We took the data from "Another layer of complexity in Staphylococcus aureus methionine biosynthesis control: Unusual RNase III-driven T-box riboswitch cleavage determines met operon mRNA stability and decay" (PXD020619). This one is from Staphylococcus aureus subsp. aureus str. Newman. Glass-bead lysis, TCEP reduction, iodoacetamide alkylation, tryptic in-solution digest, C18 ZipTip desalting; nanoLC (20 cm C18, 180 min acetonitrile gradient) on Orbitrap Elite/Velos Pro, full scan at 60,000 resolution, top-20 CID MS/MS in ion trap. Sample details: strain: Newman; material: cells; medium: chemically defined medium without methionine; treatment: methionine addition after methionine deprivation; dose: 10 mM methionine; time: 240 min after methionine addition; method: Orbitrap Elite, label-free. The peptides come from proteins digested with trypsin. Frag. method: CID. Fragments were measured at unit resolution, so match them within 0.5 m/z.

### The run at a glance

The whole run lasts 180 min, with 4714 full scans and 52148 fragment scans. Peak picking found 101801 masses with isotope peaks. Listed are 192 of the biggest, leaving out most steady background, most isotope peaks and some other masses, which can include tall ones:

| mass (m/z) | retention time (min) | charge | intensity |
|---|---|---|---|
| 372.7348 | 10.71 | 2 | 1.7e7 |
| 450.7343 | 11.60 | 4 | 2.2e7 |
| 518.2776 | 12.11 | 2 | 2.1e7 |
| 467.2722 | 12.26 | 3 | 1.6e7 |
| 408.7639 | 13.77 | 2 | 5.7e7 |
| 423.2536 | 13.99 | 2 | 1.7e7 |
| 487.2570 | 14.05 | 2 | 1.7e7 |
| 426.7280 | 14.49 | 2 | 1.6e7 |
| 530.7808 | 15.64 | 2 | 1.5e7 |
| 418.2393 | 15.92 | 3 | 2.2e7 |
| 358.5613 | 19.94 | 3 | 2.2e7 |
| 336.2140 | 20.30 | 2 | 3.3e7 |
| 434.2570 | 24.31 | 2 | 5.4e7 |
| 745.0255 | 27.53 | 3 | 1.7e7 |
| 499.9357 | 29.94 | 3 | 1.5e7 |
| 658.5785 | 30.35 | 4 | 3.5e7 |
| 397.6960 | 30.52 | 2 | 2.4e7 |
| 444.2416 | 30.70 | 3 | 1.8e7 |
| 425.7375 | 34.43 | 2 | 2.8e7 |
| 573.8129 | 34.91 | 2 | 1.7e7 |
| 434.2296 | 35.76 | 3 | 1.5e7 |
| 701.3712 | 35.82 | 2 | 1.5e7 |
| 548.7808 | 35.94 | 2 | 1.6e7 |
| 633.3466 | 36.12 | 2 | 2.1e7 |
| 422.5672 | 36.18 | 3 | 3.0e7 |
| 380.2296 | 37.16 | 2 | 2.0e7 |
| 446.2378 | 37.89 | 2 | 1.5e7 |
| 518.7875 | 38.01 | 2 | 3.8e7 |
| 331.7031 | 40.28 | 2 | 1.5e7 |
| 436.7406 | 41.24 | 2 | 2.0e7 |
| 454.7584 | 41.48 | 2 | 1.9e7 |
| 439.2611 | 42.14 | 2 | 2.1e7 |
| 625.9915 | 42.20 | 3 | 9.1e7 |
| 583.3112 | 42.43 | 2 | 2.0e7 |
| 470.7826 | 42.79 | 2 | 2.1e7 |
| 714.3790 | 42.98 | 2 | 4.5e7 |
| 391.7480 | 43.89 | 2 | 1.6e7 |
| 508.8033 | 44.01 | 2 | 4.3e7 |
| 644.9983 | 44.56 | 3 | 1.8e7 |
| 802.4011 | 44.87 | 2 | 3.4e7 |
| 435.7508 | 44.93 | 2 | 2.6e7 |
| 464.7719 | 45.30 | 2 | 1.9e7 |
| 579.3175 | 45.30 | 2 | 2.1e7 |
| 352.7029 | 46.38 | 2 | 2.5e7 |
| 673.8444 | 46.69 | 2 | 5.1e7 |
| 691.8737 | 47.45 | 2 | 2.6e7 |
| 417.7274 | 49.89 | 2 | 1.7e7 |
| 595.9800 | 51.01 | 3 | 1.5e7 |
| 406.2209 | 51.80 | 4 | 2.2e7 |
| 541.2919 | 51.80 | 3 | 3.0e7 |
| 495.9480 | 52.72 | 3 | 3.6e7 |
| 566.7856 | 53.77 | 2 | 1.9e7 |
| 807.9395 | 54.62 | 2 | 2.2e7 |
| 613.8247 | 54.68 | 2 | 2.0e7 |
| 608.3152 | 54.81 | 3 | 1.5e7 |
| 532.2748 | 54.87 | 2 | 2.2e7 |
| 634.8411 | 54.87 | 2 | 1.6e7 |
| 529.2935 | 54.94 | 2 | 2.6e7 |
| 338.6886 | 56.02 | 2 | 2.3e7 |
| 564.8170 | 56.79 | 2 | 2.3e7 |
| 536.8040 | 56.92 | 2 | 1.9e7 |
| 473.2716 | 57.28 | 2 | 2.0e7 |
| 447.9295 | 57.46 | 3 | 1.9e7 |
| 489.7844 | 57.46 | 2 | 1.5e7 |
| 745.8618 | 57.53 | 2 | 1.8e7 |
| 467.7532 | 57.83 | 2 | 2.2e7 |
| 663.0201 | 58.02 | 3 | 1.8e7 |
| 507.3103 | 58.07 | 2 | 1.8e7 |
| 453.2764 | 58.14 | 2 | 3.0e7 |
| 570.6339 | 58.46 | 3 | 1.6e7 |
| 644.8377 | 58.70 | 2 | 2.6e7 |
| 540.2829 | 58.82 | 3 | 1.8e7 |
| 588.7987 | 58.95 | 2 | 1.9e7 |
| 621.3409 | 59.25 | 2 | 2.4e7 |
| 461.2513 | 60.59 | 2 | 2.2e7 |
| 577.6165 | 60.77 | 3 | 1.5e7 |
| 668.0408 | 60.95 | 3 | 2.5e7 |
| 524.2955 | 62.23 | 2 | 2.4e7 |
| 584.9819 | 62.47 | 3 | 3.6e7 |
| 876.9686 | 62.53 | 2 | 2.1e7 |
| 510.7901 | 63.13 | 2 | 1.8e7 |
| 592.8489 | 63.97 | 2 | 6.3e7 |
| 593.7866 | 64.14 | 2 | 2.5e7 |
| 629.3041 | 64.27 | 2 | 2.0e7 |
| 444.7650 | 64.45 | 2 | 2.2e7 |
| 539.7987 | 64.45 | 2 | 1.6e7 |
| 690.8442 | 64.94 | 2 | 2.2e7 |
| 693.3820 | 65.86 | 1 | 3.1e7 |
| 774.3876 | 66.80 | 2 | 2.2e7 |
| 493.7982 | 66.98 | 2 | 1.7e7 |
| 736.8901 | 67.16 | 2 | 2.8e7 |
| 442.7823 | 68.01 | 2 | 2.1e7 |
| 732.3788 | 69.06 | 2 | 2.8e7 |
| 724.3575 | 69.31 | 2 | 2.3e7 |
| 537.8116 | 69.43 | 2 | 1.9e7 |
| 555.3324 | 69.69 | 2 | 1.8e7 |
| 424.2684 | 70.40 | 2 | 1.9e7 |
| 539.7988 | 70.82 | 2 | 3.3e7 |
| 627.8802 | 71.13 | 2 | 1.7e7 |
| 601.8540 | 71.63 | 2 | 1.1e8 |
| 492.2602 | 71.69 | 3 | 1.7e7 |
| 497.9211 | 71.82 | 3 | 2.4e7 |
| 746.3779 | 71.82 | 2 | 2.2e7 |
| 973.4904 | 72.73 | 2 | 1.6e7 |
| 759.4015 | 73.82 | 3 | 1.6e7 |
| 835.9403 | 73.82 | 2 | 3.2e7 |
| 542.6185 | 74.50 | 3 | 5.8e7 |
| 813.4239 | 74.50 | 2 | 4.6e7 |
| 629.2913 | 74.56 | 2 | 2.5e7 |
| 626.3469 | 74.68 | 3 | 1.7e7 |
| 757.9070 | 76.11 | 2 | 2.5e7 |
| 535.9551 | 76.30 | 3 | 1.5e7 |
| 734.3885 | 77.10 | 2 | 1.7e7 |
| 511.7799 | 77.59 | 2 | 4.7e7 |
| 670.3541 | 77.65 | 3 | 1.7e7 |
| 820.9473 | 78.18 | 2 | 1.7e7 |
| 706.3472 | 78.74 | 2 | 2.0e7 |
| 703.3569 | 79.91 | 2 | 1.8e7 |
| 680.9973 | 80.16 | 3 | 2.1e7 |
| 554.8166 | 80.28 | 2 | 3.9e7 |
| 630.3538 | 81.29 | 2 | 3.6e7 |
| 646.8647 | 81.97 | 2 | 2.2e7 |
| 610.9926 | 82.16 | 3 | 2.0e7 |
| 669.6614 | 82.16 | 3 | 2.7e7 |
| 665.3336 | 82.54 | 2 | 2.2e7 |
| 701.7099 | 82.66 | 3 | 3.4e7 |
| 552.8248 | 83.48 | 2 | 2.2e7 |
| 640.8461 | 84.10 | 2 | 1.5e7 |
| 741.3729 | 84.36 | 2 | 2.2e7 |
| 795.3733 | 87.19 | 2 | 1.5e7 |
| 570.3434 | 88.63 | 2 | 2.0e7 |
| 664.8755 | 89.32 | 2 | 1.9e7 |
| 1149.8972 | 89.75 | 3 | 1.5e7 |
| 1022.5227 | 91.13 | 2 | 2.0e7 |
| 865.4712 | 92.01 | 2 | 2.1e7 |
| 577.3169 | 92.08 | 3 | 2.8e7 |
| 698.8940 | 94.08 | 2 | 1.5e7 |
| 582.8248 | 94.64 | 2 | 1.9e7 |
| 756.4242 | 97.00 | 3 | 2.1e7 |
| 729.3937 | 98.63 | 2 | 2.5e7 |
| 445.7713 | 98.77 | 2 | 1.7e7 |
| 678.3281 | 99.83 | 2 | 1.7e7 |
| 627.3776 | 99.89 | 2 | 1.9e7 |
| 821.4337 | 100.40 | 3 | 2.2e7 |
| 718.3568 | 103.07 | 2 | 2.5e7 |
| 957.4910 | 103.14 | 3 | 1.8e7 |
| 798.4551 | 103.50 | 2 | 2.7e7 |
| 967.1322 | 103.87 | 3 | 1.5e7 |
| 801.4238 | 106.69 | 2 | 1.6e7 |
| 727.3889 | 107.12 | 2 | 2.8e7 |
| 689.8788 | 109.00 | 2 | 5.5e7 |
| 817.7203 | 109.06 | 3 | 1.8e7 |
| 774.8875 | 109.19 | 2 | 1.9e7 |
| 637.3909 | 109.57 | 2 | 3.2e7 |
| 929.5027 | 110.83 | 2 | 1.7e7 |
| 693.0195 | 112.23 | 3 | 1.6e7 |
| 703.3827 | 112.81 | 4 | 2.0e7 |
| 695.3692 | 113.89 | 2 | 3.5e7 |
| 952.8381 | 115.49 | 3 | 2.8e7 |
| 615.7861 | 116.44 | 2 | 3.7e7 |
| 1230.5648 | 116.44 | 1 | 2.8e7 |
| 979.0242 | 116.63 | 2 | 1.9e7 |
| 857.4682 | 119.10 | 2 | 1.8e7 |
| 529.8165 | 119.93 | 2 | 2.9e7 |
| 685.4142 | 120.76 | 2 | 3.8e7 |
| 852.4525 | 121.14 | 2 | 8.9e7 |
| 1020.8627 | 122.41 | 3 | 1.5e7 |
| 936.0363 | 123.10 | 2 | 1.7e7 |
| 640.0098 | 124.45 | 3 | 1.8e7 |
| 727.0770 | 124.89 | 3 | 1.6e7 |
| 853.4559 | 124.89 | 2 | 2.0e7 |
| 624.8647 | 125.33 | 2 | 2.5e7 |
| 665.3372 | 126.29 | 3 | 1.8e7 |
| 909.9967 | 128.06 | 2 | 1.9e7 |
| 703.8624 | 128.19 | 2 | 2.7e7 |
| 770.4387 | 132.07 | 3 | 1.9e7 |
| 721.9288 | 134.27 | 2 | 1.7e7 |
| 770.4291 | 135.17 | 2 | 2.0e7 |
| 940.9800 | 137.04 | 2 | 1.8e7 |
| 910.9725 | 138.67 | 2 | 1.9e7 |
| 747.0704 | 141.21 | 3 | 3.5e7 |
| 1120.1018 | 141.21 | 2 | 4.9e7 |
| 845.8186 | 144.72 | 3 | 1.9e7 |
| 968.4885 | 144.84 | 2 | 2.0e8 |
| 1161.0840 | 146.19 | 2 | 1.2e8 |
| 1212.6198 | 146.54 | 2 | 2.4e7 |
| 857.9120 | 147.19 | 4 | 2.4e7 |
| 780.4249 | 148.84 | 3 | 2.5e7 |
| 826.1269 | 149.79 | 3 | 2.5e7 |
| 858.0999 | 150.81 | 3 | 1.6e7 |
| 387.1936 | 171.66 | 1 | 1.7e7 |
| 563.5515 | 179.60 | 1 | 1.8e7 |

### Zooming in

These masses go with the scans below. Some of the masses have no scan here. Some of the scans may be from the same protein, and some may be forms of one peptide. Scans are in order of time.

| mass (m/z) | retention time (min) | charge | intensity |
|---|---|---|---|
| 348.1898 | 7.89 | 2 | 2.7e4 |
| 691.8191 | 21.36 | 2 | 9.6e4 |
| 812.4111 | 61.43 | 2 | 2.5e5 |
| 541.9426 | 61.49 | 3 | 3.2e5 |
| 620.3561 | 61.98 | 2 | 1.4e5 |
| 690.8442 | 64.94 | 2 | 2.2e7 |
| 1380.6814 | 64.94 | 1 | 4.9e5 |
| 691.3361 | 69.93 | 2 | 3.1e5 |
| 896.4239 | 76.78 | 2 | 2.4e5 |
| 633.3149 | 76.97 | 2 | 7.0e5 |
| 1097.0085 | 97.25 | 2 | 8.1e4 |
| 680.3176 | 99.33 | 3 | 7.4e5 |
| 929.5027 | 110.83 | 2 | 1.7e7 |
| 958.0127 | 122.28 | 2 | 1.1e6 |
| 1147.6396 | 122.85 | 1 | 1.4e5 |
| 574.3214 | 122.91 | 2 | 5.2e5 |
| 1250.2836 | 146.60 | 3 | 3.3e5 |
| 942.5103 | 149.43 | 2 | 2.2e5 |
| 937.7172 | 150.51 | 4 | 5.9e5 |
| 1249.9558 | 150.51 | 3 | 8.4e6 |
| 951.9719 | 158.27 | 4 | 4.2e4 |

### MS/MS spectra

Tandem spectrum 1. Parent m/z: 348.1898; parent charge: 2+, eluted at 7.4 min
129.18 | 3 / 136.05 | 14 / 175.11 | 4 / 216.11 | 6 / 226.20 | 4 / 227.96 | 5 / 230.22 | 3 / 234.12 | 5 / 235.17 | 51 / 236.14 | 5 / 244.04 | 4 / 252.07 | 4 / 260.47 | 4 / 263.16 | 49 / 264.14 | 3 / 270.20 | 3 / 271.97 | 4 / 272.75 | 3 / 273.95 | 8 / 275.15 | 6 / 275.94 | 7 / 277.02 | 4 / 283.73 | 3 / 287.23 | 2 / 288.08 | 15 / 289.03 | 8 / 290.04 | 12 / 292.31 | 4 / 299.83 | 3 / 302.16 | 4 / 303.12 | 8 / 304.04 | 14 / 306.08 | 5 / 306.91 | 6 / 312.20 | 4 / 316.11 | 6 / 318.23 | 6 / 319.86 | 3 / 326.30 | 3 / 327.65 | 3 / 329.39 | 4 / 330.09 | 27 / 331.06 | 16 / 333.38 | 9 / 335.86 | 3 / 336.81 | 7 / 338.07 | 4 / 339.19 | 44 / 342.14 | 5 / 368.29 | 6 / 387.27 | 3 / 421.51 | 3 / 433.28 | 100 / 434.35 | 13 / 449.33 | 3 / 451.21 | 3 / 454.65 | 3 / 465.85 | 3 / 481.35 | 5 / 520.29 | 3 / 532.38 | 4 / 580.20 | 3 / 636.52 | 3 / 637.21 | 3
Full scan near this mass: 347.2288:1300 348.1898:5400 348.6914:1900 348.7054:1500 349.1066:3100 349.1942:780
Suggested sequence: YVGTAGK
Match confidence: 0.75
From: Transketolase (tkt, P66962), if the peptide is right
Assigned peaks: 235.17 a2; 263.16 b2; 302.16 b3-18; 339.19 precursor-18(2+); 433.28 y5; 434.35 y5+i

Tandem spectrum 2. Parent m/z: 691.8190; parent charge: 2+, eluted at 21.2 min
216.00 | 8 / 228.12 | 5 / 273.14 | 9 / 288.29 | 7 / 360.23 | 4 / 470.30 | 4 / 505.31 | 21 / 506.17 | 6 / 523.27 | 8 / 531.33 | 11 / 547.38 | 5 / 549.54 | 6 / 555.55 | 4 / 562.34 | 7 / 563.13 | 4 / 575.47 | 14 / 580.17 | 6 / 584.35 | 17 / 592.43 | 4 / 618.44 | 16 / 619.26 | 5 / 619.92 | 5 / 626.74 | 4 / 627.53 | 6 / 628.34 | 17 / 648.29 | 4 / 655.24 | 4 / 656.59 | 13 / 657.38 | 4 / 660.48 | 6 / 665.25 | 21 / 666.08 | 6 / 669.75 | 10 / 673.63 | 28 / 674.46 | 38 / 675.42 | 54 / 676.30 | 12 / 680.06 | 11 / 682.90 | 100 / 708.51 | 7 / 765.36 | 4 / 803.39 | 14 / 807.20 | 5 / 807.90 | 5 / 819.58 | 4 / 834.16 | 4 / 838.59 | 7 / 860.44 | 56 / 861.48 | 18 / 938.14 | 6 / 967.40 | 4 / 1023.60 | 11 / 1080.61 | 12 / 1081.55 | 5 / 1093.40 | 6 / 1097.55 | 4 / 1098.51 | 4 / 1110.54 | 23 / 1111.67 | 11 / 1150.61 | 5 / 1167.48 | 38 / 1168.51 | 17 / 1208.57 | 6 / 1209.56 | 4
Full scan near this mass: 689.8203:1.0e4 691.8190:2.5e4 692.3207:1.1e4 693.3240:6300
Suggested sequence: [Carbamidomethyl]-SQSYGQGSDQIR
Match confidence: 0.30
From: Type VII secretion system extracellular protein A (esxA, P0C046), if the peptide is right
Assigned peaks: 273.14 b2; 288.29 y2; 360.23 b3; 505.31 b4-18; 523.27 b4; 531.33 y4; 562.34 b5-18; 580.17 b5; 618.44 y5; 619.26 y5+i; 619.92 y11(2+); 675.42 y6; 676.30 y6+i; 682.90 precursor-18(2+); 765.36 b7; 803.39 y7; 860.44 y8; 861.48 y8+i; 967.40 b9; 1023.60 y9; 1110.54 y10; 1111.67 y10+i; 1208.57 b11; 1209.56 b11+i

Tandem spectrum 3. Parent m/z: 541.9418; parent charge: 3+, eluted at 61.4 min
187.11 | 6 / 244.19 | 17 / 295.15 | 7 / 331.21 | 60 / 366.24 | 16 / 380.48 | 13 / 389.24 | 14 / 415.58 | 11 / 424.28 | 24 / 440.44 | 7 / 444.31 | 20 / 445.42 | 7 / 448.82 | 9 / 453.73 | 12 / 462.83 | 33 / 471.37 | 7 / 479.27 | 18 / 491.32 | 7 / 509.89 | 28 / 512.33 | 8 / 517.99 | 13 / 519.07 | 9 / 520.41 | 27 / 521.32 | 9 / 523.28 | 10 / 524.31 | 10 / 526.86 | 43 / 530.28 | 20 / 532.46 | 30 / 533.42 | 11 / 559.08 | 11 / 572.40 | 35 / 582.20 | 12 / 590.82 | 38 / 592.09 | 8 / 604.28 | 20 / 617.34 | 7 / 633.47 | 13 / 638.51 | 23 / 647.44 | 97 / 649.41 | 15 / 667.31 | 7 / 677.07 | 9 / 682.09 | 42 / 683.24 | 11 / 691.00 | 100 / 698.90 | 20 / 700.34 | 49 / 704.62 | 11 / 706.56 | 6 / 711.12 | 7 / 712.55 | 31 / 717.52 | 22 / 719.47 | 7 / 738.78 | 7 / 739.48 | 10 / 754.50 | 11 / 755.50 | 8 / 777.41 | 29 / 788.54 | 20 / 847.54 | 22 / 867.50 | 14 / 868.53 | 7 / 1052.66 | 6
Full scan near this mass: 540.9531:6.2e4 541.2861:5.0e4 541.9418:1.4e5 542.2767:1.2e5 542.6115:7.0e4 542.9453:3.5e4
Suggested sequence: SRFEEQFQQLSPK
Match confidence: 0.99
From: Type VII secretion system extracellular protein A (esxA, P0C046)
Assigned peaks: 244.19 y2 or b2; 331.21 y3; 389.24 b6(2+); 424.28 y7(2+); 444.31 y4; 445.42 y4+i; 453.73 b7-18(2+); 462.83 b7(2+); 517.99 b8-18(2+); 520.41 b4; 521.32 b4+i; 526.86 b8(2+); 572.40 y5; 590.82 b9(2+); 617.34 y10(2+); 638.51 b10-18(2+); 647.44 b10(2+); 649.41 b5; 682.09 b11-18(2+) or y11-18(2+); 691.00 y11(2+) or b11(2+); 700.34 y6; 739.48 b12(2+); 777.41 b6; 847.54 y7; 1052.66 b8

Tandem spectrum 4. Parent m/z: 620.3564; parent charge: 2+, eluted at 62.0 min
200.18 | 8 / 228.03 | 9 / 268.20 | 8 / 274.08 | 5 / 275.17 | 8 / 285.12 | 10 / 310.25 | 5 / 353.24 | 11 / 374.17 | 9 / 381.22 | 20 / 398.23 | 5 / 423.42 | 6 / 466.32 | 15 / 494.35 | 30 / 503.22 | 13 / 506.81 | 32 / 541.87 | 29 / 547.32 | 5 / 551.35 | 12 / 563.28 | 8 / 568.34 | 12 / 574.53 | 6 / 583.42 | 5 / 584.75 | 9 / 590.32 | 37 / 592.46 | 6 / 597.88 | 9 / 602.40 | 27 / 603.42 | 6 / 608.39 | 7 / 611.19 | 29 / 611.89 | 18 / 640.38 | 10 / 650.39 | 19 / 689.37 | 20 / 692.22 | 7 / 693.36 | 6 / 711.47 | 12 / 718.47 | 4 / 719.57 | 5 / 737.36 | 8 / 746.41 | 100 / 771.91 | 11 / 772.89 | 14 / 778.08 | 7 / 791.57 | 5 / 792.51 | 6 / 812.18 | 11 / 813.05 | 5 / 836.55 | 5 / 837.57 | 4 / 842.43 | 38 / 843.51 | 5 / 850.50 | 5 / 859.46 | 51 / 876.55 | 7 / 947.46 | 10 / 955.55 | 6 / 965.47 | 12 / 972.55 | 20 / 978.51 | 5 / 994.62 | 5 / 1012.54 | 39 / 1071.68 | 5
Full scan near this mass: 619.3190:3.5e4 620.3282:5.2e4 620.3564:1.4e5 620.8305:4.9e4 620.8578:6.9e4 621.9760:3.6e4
Suggested sequence: APVILGVSEGAAR
Match confidence: 0.99
From: Fructose-bisphosphate aldolase (fba, P67477)
Assigned peaks: 268.20 b3; 353.24 a4; 374.17 y4; 381.22 b4; 466.32 a5; 494.35 b5; 503.22 y5; 551.35 b6; 584.75 y12(2+); 590.32 y6; 611.19 precursor-18(2+); 650.39 b7; 689.37 y7; 719.57 b8-18; 737.36 b8; 746.41 y8; 842.43 y9-17; 843.51 y9-17+i; 859.46 y9; 955.55 y10-17; 972.55 y10; 994.62 b11; 1071.68 y11

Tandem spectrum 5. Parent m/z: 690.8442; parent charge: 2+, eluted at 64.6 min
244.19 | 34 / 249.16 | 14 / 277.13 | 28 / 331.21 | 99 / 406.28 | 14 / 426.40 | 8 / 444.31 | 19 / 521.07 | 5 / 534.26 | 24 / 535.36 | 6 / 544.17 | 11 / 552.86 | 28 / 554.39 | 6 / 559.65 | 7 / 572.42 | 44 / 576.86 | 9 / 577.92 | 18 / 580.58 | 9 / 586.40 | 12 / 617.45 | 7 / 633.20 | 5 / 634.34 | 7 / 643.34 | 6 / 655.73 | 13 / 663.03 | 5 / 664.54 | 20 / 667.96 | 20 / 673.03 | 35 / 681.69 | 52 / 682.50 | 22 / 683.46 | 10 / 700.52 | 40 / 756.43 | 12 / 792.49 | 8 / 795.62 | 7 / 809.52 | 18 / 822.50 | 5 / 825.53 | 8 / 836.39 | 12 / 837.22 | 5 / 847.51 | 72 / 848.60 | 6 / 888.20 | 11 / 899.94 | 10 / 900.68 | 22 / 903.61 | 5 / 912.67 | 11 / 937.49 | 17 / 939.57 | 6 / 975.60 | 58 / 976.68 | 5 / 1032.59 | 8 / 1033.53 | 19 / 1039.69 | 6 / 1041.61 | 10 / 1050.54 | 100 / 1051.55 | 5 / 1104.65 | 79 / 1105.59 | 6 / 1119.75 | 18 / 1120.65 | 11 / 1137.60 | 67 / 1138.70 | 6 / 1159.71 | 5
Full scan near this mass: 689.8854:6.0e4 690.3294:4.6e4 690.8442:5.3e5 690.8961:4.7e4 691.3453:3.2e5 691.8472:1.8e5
Relative to scan 3, this peptide measures about 243.13 Da lighter. The peaks in common include scan 3's y3, y4, y5, y6, y7 and y10(2+). Shifted by that mass: that scan's b4 to 277.13 (b2 here), b5 to 406.28 (b3 here), b6 to 534.26 (b4 here), b8 to 809.52 (b6 here).
Suggested sequence: FEEQFQQLSPK
Match confidence: 0.99
From: Type VII secretion system extracellular protein A (esxA, P0C046)
Assigned peaks: 244.19 y2; 249.16 a2; 277.13 b2; 331.21 y3; 406.28 b3; 426.40 y4-18; 444.31 y4; 534.26 b4; 535.36 b4+i; 552.86 y9(2+); 554.39 y5-18; 572.42 y5; 617.45 y10(2+); 681.69 precursor-18(2+); 700.52 y6; 792.49 b6-17; 809.52 b6; 847.51 y7; 848.60 y7+i; 937.49 b7; 975.60 y8; 976.68 y8+i; 1032.59 b8-18; 1033.53 b8-17; 1050.54 b8; 1051.55 b8+i; 1104.65 y9; 1105.59 y9+i; 1137.60 b9; 1138.70 b9+i

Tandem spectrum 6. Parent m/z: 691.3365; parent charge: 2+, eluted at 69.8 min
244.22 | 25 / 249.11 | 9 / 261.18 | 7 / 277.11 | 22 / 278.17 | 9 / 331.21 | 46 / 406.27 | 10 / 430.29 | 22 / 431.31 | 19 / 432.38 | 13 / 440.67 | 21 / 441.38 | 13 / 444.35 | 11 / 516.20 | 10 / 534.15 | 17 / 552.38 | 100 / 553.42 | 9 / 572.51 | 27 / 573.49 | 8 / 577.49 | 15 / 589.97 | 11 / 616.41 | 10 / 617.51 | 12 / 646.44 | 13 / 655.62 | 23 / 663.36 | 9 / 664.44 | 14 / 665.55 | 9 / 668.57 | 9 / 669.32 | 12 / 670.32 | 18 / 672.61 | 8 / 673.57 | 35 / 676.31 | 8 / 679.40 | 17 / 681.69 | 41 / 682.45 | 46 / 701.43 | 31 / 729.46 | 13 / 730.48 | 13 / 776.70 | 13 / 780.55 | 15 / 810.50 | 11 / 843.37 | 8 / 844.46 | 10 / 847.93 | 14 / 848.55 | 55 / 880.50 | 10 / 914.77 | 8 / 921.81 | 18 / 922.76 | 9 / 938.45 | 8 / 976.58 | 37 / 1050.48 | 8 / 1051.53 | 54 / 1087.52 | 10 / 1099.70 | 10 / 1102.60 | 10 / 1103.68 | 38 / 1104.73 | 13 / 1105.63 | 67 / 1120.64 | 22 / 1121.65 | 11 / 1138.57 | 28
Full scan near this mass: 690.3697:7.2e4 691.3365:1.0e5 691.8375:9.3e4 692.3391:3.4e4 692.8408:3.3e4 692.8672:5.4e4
Against scan 5, the neutral mass is about 0.98 Da heavier. Shared peaks include that scan's b2, b3, b4, y2, y3, y4 and y5.
Suggested sequence: FEEQFQ[Deamidated]QLSPK
Match confidence: 0.90
Competing matches: FEEQFQQ[Deamidated]LSPK [0.10]
From: Type VII secretion system extracellular protein A (esxA, P0C046)
Assigned peaks (best match): 244.22 y2; 249.11 a2; 277.11 b2; 331.21 y3; 406.27 b3; 444.35 y4; 516.20 b4-18; 534.15 b4; 572.51 y5; 573.49 y5+i; 663.36 b5-18; 682.45 precursor-18(2+); 701.43 y6; 810.50 b6; 848.55 y7; 938.45 b7; 976.58 y8; 1051.53 b8; 1105.63 y9; 1120.64 b9-18; 1121.65 b9-18+i; 1138.57 b9

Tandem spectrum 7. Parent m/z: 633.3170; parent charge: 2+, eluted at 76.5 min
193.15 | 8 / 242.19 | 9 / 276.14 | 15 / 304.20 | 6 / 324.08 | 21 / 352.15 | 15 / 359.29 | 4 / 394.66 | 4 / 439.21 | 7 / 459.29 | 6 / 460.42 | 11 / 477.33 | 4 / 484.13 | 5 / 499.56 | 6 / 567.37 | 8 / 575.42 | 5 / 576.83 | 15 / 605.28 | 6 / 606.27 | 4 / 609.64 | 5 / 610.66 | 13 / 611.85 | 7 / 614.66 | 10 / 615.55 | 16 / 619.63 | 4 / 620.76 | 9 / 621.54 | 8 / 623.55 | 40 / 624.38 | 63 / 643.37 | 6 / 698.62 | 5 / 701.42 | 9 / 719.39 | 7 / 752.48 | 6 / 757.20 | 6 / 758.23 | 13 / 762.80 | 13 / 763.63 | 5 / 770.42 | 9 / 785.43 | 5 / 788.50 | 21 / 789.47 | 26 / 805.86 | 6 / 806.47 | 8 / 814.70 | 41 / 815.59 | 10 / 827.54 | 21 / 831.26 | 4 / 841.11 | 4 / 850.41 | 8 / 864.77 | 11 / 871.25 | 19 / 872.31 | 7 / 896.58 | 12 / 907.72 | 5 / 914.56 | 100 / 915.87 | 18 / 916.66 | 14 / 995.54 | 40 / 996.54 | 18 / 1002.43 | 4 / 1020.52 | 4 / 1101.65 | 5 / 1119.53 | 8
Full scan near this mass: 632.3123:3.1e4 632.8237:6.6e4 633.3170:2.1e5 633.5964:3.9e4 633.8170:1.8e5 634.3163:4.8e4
Suggested sequence: [Carbamidomethyl]-YMSGFYTIVK
Match confidence: 0.60
Competing matches: YM[Carbamidomethyl]SGFYTIVK [0.10]
From: Fructose-bisphosphate aldolase (fba, P67477), if the peptide is right
Assigned peaks (best match): 193.15 a1; 324.08 a2; 352.15 b2; 359.29 y3; 439.21 b3; 460.42 y4; 623.55 y5; 624.38 precursor-18(2+); 643.37 b5; 752.48 y6-18; 770.42 y6; 806.47 b6; 827.54 y7; 896.58 y8-18; 914.56 y8; 1002.43 b8-18; 1020.52 b8; 1101.65 b9-18; 1119.53 b9

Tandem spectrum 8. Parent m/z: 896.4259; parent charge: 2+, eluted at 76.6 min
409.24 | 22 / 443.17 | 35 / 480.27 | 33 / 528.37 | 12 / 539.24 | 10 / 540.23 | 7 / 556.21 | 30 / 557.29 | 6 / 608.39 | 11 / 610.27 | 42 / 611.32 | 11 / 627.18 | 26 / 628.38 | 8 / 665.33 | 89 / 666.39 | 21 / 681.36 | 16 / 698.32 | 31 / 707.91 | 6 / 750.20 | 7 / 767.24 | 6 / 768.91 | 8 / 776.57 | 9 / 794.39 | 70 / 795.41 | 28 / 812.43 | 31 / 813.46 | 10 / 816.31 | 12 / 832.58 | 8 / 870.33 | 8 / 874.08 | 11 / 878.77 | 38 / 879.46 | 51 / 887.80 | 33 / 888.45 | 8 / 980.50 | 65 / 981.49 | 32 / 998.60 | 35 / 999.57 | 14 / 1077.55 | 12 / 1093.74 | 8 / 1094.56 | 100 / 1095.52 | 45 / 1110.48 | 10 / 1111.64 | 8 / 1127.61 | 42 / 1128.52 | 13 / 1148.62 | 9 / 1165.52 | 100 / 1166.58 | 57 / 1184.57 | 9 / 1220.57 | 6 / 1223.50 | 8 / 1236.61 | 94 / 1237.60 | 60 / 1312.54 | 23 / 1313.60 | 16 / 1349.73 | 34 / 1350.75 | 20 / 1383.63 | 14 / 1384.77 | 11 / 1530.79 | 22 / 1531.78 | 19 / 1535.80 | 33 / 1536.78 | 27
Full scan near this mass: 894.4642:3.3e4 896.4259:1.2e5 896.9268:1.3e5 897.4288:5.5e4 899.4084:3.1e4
Suggested sequence: [Carbamidomethyl]-AQGEIAANWEGQAFSR
Match confidence: 0.80
From: Type VII secretion system extracellular protein A (esxA, P0C046), if the peptide is right
Assigned peaks: 409.24 y3; 443.17 b4; 480.27 y4; 528.37 a5; 539.24 b5-17; 556.21 b5; 557.29 b5+i; 608.39 y5; 610.27 b6-17; 611.32 b6-17+i; 665.33 y6; 666.39 y6+i; 681.36 b7-17; 698.32 b7; 794.39 y7; 812.43 b8; 813.46 b8+i; 832.58 y15(2+); 887.80 precursor-18(2+); 980.50 y8; 981.49 y8+i; 998.60 b9; 999.57 b9+i; 1077.55 y9-17; 1094.56 y9; 1095.52 y9+i; 1110.48 b10-17; 1111.64 b10-17+i; 1127.61 b10; 1128.52 b10+i; 1148.62 y10-17; 1165.52 y10; 1166.58 y10+i; 1184.57 b11; 1236.61 y11; 1237.60 y11+i; 1312.54 b12; 1313.60 b12+i; 1349.73 y12; 1350.75 y12+i; 1383.63 b13; 1384.77 b13+i; 1530.79 b14; 1531.78 b14+i; 1535.80 y14; 1536.78 y14+i

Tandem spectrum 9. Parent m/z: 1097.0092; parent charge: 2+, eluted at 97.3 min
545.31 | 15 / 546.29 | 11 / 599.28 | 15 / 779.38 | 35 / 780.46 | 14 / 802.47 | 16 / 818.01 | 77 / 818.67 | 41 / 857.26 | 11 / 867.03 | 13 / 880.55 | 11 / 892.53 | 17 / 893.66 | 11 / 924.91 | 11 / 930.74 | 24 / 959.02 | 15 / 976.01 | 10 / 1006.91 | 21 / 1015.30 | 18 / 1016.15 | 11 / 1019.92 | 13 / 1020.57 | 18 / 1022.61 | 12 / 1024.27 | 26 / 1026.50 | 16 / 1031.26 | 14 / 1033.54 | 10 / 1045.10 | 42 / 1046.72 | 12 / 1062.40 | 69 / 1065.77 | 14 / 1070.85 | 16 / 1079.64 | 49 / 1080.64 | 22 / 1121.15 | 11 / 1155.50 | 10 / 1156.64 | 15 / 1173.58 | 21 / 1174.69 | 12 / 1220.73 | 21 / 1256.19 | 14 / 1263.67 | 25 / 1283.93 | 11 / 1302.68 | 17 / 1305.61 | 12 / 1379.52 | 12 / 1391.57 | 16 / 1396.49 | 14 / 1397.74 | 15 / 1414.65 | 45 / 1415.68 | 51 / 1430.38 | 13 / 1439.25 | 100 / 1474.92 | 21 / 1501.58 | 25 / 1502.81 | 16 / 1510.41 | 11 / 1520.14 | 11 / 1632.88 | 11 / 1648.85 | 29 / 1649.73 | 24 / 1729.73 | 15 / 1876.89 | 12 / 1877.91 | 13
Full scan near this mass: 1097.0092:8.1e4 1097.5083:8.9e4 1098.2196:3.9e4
Suggested sequence: STADAVQEQDQQLSNNFGLQ
Match confidence: 0.99
From: Type VII secretion system extracellular protein A (esxA, P0C046)
Assigned peaks: 545.31 b6; 779.38 y7; 780.46 y7+i; 802.47 b8; 892.53 y8; 893.66 y8+i; 1020.57 y9; 1155.50 b11-18; 1173.58 b11; 1174.69 b11+i; 1263.67 y11; 1391.57 y12; 1397.74 b13-17; 1414.65 b13; 1648.85 y14; 1649.73 y14+i; 1729.73 b16; 1876.89 b17; 1877.91 b17+i

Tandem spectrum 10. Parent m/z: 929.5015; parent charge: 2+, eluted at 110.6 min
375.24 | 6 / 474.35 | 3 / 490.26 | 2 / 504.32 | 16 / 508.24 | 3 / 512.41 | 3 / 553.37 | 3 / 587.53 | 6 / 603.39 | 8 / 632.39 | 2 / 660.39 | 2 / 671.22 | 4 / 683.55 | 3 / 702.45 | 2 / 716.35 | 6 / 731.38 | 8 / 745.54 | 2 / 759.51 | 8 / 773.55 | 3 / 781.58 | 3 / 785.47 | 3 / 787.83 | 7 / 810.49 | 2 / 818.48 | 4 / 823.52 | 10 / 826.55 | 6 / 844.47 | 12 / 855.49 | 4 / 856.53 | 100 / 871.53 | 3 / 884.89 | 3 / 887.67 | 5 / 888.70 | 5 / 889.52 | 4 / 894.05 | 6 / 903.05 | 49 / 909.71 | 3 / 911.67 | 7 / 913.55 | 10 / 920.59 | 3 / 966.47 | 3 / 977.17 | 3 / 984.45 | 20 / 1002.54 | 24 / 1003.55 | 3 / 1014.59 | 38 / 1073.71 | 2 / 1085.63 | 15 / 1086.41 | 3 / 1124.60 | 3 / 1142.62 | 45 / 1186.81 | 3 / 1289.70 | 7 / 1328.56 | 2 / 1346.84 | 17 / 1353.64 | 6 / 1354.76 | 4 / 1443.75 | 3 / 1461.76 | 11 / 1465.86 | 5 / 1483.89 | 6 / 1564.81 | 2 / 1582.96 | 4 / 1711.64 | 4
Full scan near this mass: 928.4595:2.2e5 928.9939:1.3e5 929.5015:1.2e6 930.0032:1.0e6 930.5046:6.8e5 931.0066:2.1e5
Suggested sequence: VIAIDGFGASAPGDLVVEK
Match confidence: 0.99
From: Transketolase (tkt, P66962)
Assigned peaks: 375.24 y3; 474.35 y4; 512.41 b5; 587.53 y5; 702.45 y6; 716.35 b7; 731.38 y15(2+); 745.54 a8; 759.51 y7; 773.55 b8; 823.52 y17(2+); 826.55 b9-18; 844.47 b9; 856.53 y8; 913.55 b10-18; 920.59 precursor-18(2+); 984.45 b11-18; 1002.54 b11; 1003.55 b11+i; 1014.59 y10; 1085.63 y11; 1124.60 y12-18; 1142.62 y12; 1289.70 y13; 1346.84 y14; 1443.75 y15-18; 1461.76 y15; 1465.86 b16-18; 1483.89 b16; 1564.81 b17-18; 1582.96 b17

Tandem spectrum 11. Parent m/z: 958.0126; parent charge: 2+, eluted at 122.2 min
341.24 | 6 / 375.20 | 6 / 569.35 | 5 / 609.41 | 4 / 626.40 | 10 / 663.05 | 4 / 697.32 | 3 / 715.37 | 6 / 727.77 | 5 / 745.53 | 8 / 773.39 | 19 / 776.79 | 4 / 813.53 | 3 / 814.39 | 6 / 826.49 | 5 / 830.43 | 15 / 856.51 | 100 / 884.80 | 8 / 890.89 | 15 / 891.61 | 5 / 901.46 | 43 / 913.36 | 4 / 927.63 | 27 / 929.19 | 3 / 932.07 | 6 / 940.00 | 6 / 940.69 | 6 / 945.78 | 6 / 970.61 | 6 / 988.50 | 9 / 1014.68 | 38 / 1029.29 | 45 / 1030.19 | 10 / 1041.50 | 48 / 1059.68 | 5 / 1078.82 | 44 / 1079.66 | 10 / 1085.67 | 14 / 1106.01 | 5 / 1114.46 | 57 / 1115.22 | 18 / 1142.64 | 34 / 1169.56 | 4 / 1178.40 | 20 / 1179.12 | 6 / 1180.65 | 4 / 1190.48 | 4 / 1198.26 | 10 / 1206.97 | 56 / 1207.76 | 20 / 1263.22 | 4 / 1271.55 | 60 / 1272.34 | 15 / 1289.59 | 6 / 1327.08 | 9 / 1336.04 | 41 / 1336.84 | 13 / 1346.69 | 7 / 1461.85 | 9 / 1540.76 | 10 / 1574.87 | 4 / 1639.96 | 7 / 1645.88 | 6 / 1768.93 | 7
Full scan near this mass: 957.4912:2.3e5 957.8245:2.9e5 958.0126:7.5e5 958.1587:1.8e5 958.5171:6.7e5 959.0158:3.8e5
Compared with scan 10, the neutral mass is about 57.02 Da heavier. Shared peaks include scan 10's y3, y8, y10, y11, y12, y13, y14 and y15. Shifted by that mass: that scan's b7 to 773.39, b8 to 830.43, b9 to 901.46, b11 to 1059.68, b16 to 1540.76.
Suggested sequence: [Carbamidomethyl]-VIAIDGFGASAPGDLVVEK
Match confidence: 0.75
From: Transketolase (tkt, P66962), if the peptide is right
Assigned peaks: 341.24 b3; 375.20 y3; 626.40 b6; 745.53 a7; 773.39 b7; 830.43 b8; 856.51 y8; 901.46 b9; 927.63 y9; 970.61 b10-18; 988.50 b10; 1014.68 y10; 1041.50 b11-18; 1059.68 b11; 1085.67 y11; 1142.64 y12; 1289.59 y13; 1346.69 y14; 1461.85 y15; 1540.76 b16; 1574.87 y16; 1639.96 b17; 1645.88 y17; 1768.93 b18

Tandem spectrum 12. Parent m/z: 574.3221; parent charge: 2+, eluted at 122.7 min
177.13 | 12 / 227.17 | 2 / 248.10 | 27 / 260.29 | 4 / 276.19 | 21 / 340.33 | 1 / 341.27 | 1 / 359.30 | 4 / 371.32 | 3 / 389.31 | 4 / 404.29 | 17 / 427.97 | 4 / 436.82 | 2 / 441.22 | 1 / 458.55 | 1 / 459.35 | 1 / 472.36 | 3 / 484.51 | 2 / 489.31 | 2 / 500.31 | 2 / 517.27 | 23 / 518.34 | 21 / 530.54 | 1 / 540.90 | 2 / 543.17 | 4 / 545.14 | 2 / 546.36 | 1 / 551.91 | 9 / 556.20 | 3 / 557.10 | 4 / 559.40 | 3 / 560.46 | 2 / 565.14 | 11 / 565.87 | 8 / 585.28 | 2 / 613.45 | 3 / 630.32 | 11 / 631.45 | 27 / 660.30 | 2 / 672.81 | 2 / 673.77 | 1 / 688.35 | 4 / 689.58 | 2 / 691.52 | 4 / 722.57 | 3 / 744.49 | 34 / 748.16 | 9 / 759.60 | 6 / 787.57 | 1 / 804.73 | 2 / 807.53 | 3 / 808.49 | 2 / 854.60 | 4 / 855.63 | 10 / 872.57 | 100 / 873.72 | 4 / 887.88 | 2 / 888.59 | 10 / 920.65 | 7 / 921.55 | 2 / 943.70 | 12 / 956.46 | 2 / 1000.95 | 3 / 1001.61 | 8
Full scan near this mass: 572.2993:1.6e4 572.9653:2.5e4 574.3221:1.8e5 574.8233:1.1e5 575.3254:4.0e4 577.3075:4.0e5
Suggested sequence: [Carbamidomethyl]-FAQLLEEIK
Match confidence: 0.90
From: Type VII secretion system extracellular protein A (esxA, P0C046)
Assigned peaks: 177.13 a1; 248.10 a2; 260.29 y2; 276.19 b2; 371.32 y3-18; 389.31 y3; 404.29 b3; 472.36 y8(2+); 489.31 a4; 517.27 b4; 518.34 y4; 565.14 precursor-18(2+); 630.32 b5; 631.45 y5; 744.49 y6; 759.60 b6; 854.60 y7-18; 855.63 y7-17; 872.57 y7; 873.72 y7+i; 888.59 b7; 943.70 y8; 1001.61 b8

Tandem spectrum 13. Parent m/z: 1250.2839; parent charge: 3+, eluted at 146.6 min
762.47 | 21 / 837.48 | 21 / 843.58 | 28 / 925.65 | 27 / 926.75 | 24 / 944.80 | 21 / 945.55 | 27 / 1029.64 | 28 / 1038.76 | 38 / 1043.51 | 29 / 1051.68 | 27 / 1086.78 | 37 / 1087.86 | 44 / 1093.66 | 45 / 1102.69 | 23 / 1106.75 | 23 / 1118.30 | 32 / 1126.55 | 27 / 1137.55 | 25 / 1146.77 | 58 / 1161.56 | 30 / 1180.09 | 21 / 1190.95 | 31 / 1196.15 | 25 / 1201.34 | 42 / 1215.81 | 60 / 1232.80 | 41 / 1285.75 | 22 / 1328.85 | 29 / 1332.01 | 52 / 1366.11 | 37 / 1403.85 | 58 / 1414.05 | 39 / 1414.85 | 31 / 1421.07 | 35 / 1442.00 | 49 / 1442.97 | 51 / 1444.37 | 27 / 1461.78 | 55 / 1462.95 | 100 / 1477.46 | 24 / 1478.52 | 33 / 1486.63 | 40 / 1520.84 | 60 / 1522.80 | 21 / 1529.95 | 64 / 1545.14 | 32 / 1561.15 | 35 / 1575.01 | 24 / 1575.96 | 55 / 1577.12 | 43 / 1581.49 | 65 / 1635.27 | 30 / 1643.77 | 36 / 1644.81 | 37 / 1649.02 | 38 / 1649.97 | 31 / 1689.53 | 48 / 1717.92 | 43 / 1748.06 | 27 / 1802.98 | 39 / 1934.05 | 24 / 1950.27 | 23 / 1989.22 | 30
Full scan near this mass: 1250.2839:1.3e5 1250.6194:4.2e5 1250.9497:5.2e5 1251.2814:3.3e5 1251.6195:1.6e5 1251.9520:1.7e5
Suggested sequence: FAQLLEEIKQQLNSTADAVQEQDQQLSNNFGLQ as its M+1 isotope
Match confidence: 0.10
Competing matches: FAQLLEEIKQQLNSTADAVQEQDQQLSNN[Deamidated]FGLQ [0.10]; FAQLLEEIKQQLNSTADAVQEQDQQLSN[Deamidated]NFGLQ [0.10]; FAQLLEEIKQQLN[Deamidated]STADAVQEQDQQLSNNFGLQ [0.05]
From: Type VII secretion system extracellular protein A (esxA, P0C046), if the peptide is right
Assigned peaks (best match): 762.47 y7-17; 944.80 b8; 1328.85 b11; 1442.00 b12; 1442.97 b12+i; 1520.84 y13; 1649.02 y14; 1649.97 y14+i; 1748.06 y15; 1934.05 y17

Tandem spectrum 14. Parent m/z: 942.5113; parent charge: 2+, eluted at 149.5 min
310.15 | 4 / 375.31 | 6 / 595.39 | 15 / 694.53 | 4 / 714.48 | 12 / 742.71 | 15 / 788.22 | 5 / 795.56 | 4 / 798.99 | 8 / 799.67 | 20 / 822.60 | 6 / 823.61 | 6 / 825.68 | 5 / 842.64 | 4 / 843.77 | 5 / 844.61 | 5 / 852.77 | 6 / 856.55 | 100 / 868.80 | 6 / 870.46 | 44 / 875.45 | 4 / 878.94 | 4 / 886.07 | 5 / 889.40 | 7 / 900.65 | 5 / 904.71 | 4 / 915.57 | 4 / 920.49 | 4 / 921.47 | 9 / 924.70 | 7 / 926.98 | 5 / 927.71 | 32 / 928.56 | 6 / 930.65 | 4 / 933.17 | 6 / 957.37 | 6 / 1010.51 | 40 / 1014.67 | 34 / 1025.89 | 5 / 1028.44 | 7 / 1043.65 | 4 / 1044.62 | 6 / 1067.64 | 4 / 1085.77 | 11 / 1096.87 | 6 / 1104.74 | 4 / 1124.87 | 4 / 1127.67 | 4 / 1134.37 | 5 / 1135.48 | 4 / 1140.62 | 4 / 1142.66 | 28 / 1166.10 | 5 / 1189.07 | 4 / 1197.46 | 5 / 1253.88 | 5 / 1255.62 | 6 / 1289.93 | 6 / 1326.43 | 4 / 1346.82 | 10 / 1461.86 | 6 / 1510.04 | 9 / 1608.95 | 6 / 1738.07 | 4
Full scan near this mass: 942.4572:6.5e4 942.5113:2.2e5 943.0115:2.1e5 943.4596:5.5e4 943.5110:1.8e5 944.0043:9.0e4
Relative to scan 10, this peptide measures about 26.02 Da heavier. Recurring here: scan 10's y3, y8, y10, y11, y12, y13, y14 and y15. Shifted by that mass: scan 10's b7 to 742.71, b8 to 799.67, b9 to 870.46, b16 to 1510.04, b17 to 1608.95.
Suggested sequence: [Delta:H(2)C(2)]-VIAIDGFGASAPGDLVVEK
Match confidence: 0.90
From: Transketolase (tkt, P66962)
Assigned peaks: 310.15 b3; 375.31 y3; 595.39 b6; 714.48 a7; 742.71 b7; 788.22 y16(2+); 799.67 b8; 842.64 a9; 852.77 b9-18; 856.55 y8; 870.46 b9; 927.71 y9; 928.56 y9+i; 1010.51 b11-18; 1014.67 y10; 1067.64 y11-18; 1085.77 y11; 1142.66 y12; 1289.93 y13; 1346.82 y14; 1461.86 y15; 1510.04 b16; 1608.95 b17; 1738.07 b18

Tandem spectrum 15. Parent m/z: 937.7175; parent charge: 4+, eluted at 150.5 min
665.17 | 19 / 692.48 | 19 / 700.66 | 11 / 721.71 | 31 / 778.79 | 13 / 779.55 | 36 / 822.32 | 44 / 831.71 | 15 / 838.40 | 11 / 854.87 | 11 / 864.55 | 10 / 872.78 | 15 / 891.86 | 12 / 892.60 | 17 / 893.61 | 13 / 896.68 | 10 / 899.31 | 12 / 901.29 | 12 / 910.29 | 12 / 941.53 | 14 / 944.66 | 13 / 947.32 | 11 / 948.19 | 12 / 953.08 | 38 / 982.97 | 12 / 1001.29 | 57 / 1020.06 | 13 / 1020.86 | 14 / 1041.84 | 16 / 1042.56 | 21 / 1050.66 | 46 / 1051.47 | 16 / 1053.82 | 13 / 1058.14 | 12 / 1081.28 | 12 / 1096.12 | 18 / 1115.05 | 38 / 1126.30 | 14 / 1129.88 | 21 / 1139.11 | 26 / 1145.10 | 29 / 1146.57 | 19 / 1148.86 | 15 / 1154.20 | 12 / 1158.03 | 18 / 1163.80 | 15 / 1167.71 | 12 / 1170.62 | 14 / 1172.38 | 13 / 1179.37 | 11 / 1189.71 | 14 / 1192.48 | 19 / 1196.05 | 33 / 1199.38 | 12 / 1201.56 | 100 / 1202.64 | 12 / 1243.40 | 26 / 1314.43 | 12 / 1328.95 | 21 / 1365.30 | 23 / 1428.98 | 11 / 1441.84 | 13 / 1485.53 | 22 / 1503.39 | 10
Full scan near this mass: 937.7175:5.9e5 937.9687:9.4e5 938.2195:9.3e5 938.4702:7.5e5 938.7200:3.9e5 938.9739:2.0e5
Suggested sequence: FAQLLEEIKQQLNSTADAVQEQDQQLSNNFGLQ
Match confidence: 0.99
From: Type VII secretion system extracellular protein A (esxA, P0C046)
Assigned peaks: 665.17 b11(2+); 692.48 y6; 721.71 b12(2+); 778.79 b13(2+); 779.55 y7; 822.32 b14(2+); 831.71 b7; 872.78 b15(2+); 892.60 y8; 944.66 b8; 1001.29 b18(2+); 1050.66 b19(2+); 1115.05 b20(2+); 1148.86 y10; 1179.37 b21(2+); 1243.40 b22(2+); 1328.95 b11; 1428.98 b25(2+); 1441.84 b12; 1485.53 b26(2+)

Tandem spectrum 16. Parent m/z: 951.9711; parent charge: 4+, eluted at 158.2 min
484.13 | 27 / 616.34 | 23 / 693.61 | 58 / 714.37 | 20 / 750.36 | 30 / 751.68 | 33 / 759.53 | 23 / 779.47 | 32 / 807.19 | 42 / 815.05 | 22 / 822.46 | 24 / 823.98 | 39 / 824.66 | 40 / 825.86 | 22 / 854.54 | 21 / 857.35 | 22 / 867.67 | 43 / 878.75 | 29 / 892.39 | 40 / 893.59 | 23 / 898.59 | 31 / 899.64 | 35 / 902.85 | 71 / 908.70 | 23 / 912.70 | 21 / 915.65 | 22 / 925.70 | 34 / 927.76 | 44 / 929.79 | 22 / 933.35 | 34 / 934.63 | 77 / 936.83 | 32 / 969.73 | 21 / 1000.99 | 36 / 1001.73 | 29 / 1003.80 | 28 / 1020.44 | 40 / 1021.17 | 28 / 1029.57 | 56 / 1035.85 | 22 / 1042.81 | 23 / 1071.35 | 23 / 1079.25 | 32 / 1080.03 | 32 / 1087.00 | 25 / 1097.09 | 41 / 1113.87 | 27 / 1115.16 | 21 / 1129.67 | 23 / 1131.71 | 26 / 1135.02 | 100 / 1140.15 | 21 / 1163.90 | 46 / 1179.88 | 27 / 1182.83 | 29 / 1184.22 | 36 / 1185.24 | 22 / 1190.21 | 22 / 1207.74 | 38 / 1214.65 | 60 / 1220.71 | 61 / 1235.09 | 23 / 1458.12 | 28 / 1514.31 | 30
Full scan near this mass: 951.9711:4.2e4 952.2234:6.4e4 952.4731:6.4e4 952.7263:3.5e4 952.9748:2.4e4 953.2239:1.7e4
Suggested sequence: unassigned

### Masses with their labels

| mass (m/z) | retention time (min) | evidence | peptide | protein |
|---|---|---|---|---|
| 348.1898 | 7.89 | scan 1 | YVGTAGK (uncertain) | tkt, if the peptide is right |
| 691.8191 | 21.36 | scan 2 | [Carbamidomethyl]-SQSYGQGSDQIR (only a guess) | esxA, if the peptide is right |
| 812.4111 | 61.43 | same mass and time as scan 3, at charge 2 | SRFEEQFQQLSPK | esxA |
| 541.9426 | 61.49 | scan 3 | SRFEEQFQQLSPK | esxA |
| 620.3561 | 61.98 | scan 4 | APVILGVSEGAAR | fba |
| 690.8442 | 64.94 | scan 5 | FEEQFQQLSPK | esxA |
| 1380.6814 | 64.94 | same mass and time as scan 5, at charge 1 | FEEQFQQLSPK | esxA |
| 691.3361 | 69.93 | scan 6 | FEEQFQ[Deamidated]QLSPK (site uncertain) | esxA |
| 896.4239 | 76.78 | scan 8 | [Carbamidomethyl]-AQGEIAANWEGQAFSR (uncertain) | esxA, if the peptide is right |
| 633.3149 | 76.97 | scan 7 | [Carbamidomethyl]-YMSGFYTIVK (uncertain) | fba, if the peptide is right |
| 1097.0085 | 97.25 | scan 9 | STADAVQEQDQQLSNNFGLQ | esxA |
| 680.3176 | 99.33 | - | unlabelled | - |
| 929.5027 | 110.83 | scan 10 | VIAIDGFGASAPGDLVVEK | tkt |
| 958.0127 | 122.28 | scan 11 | [Carbamidomethyl]-VIAIDGFGASAPGDLVVEK (uncertain) | tkt, if the peptide is right |
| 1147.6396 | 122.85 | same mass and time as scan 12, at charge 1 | [Carbamidomethyl]-FAQLLEEIK | esxA |
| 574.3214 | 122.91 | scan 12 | [Carbamidomethyl]-FAQLLEEIK | esxA |
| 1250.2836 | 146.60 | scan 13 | FAQLLEEIKQQLNSTADAVQEQDQQLSNNFGLQ as its M+1 isotope (only a guess) | esxA, if the peptide is right |
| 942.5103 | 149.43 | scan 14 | [Delta:H(2)C(2)]-VIAIDGFGASAPGDLVVEK | tkt |
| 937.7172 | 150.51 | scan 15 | FAQLLEEIKQQLNSTADAVQEQDQQLSNNFGLQ | esxA |
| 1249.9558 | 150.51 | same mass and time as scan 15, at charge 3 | FAQLLEEIKQQLNSTADAVQEQDQQLSNNFGLQ | esxA |
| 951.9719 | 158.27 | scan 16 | unlabelled | - |

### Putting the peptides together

- Scans 3, 5, 6, 9, 12 and 15: 5 peptides of Type VII secretion system extracellular protein A (esxA, P0C046). These scans cover residues 49-61 and 65-97 of its 97 residues. Scans 2, 8 and 13 may belong here too.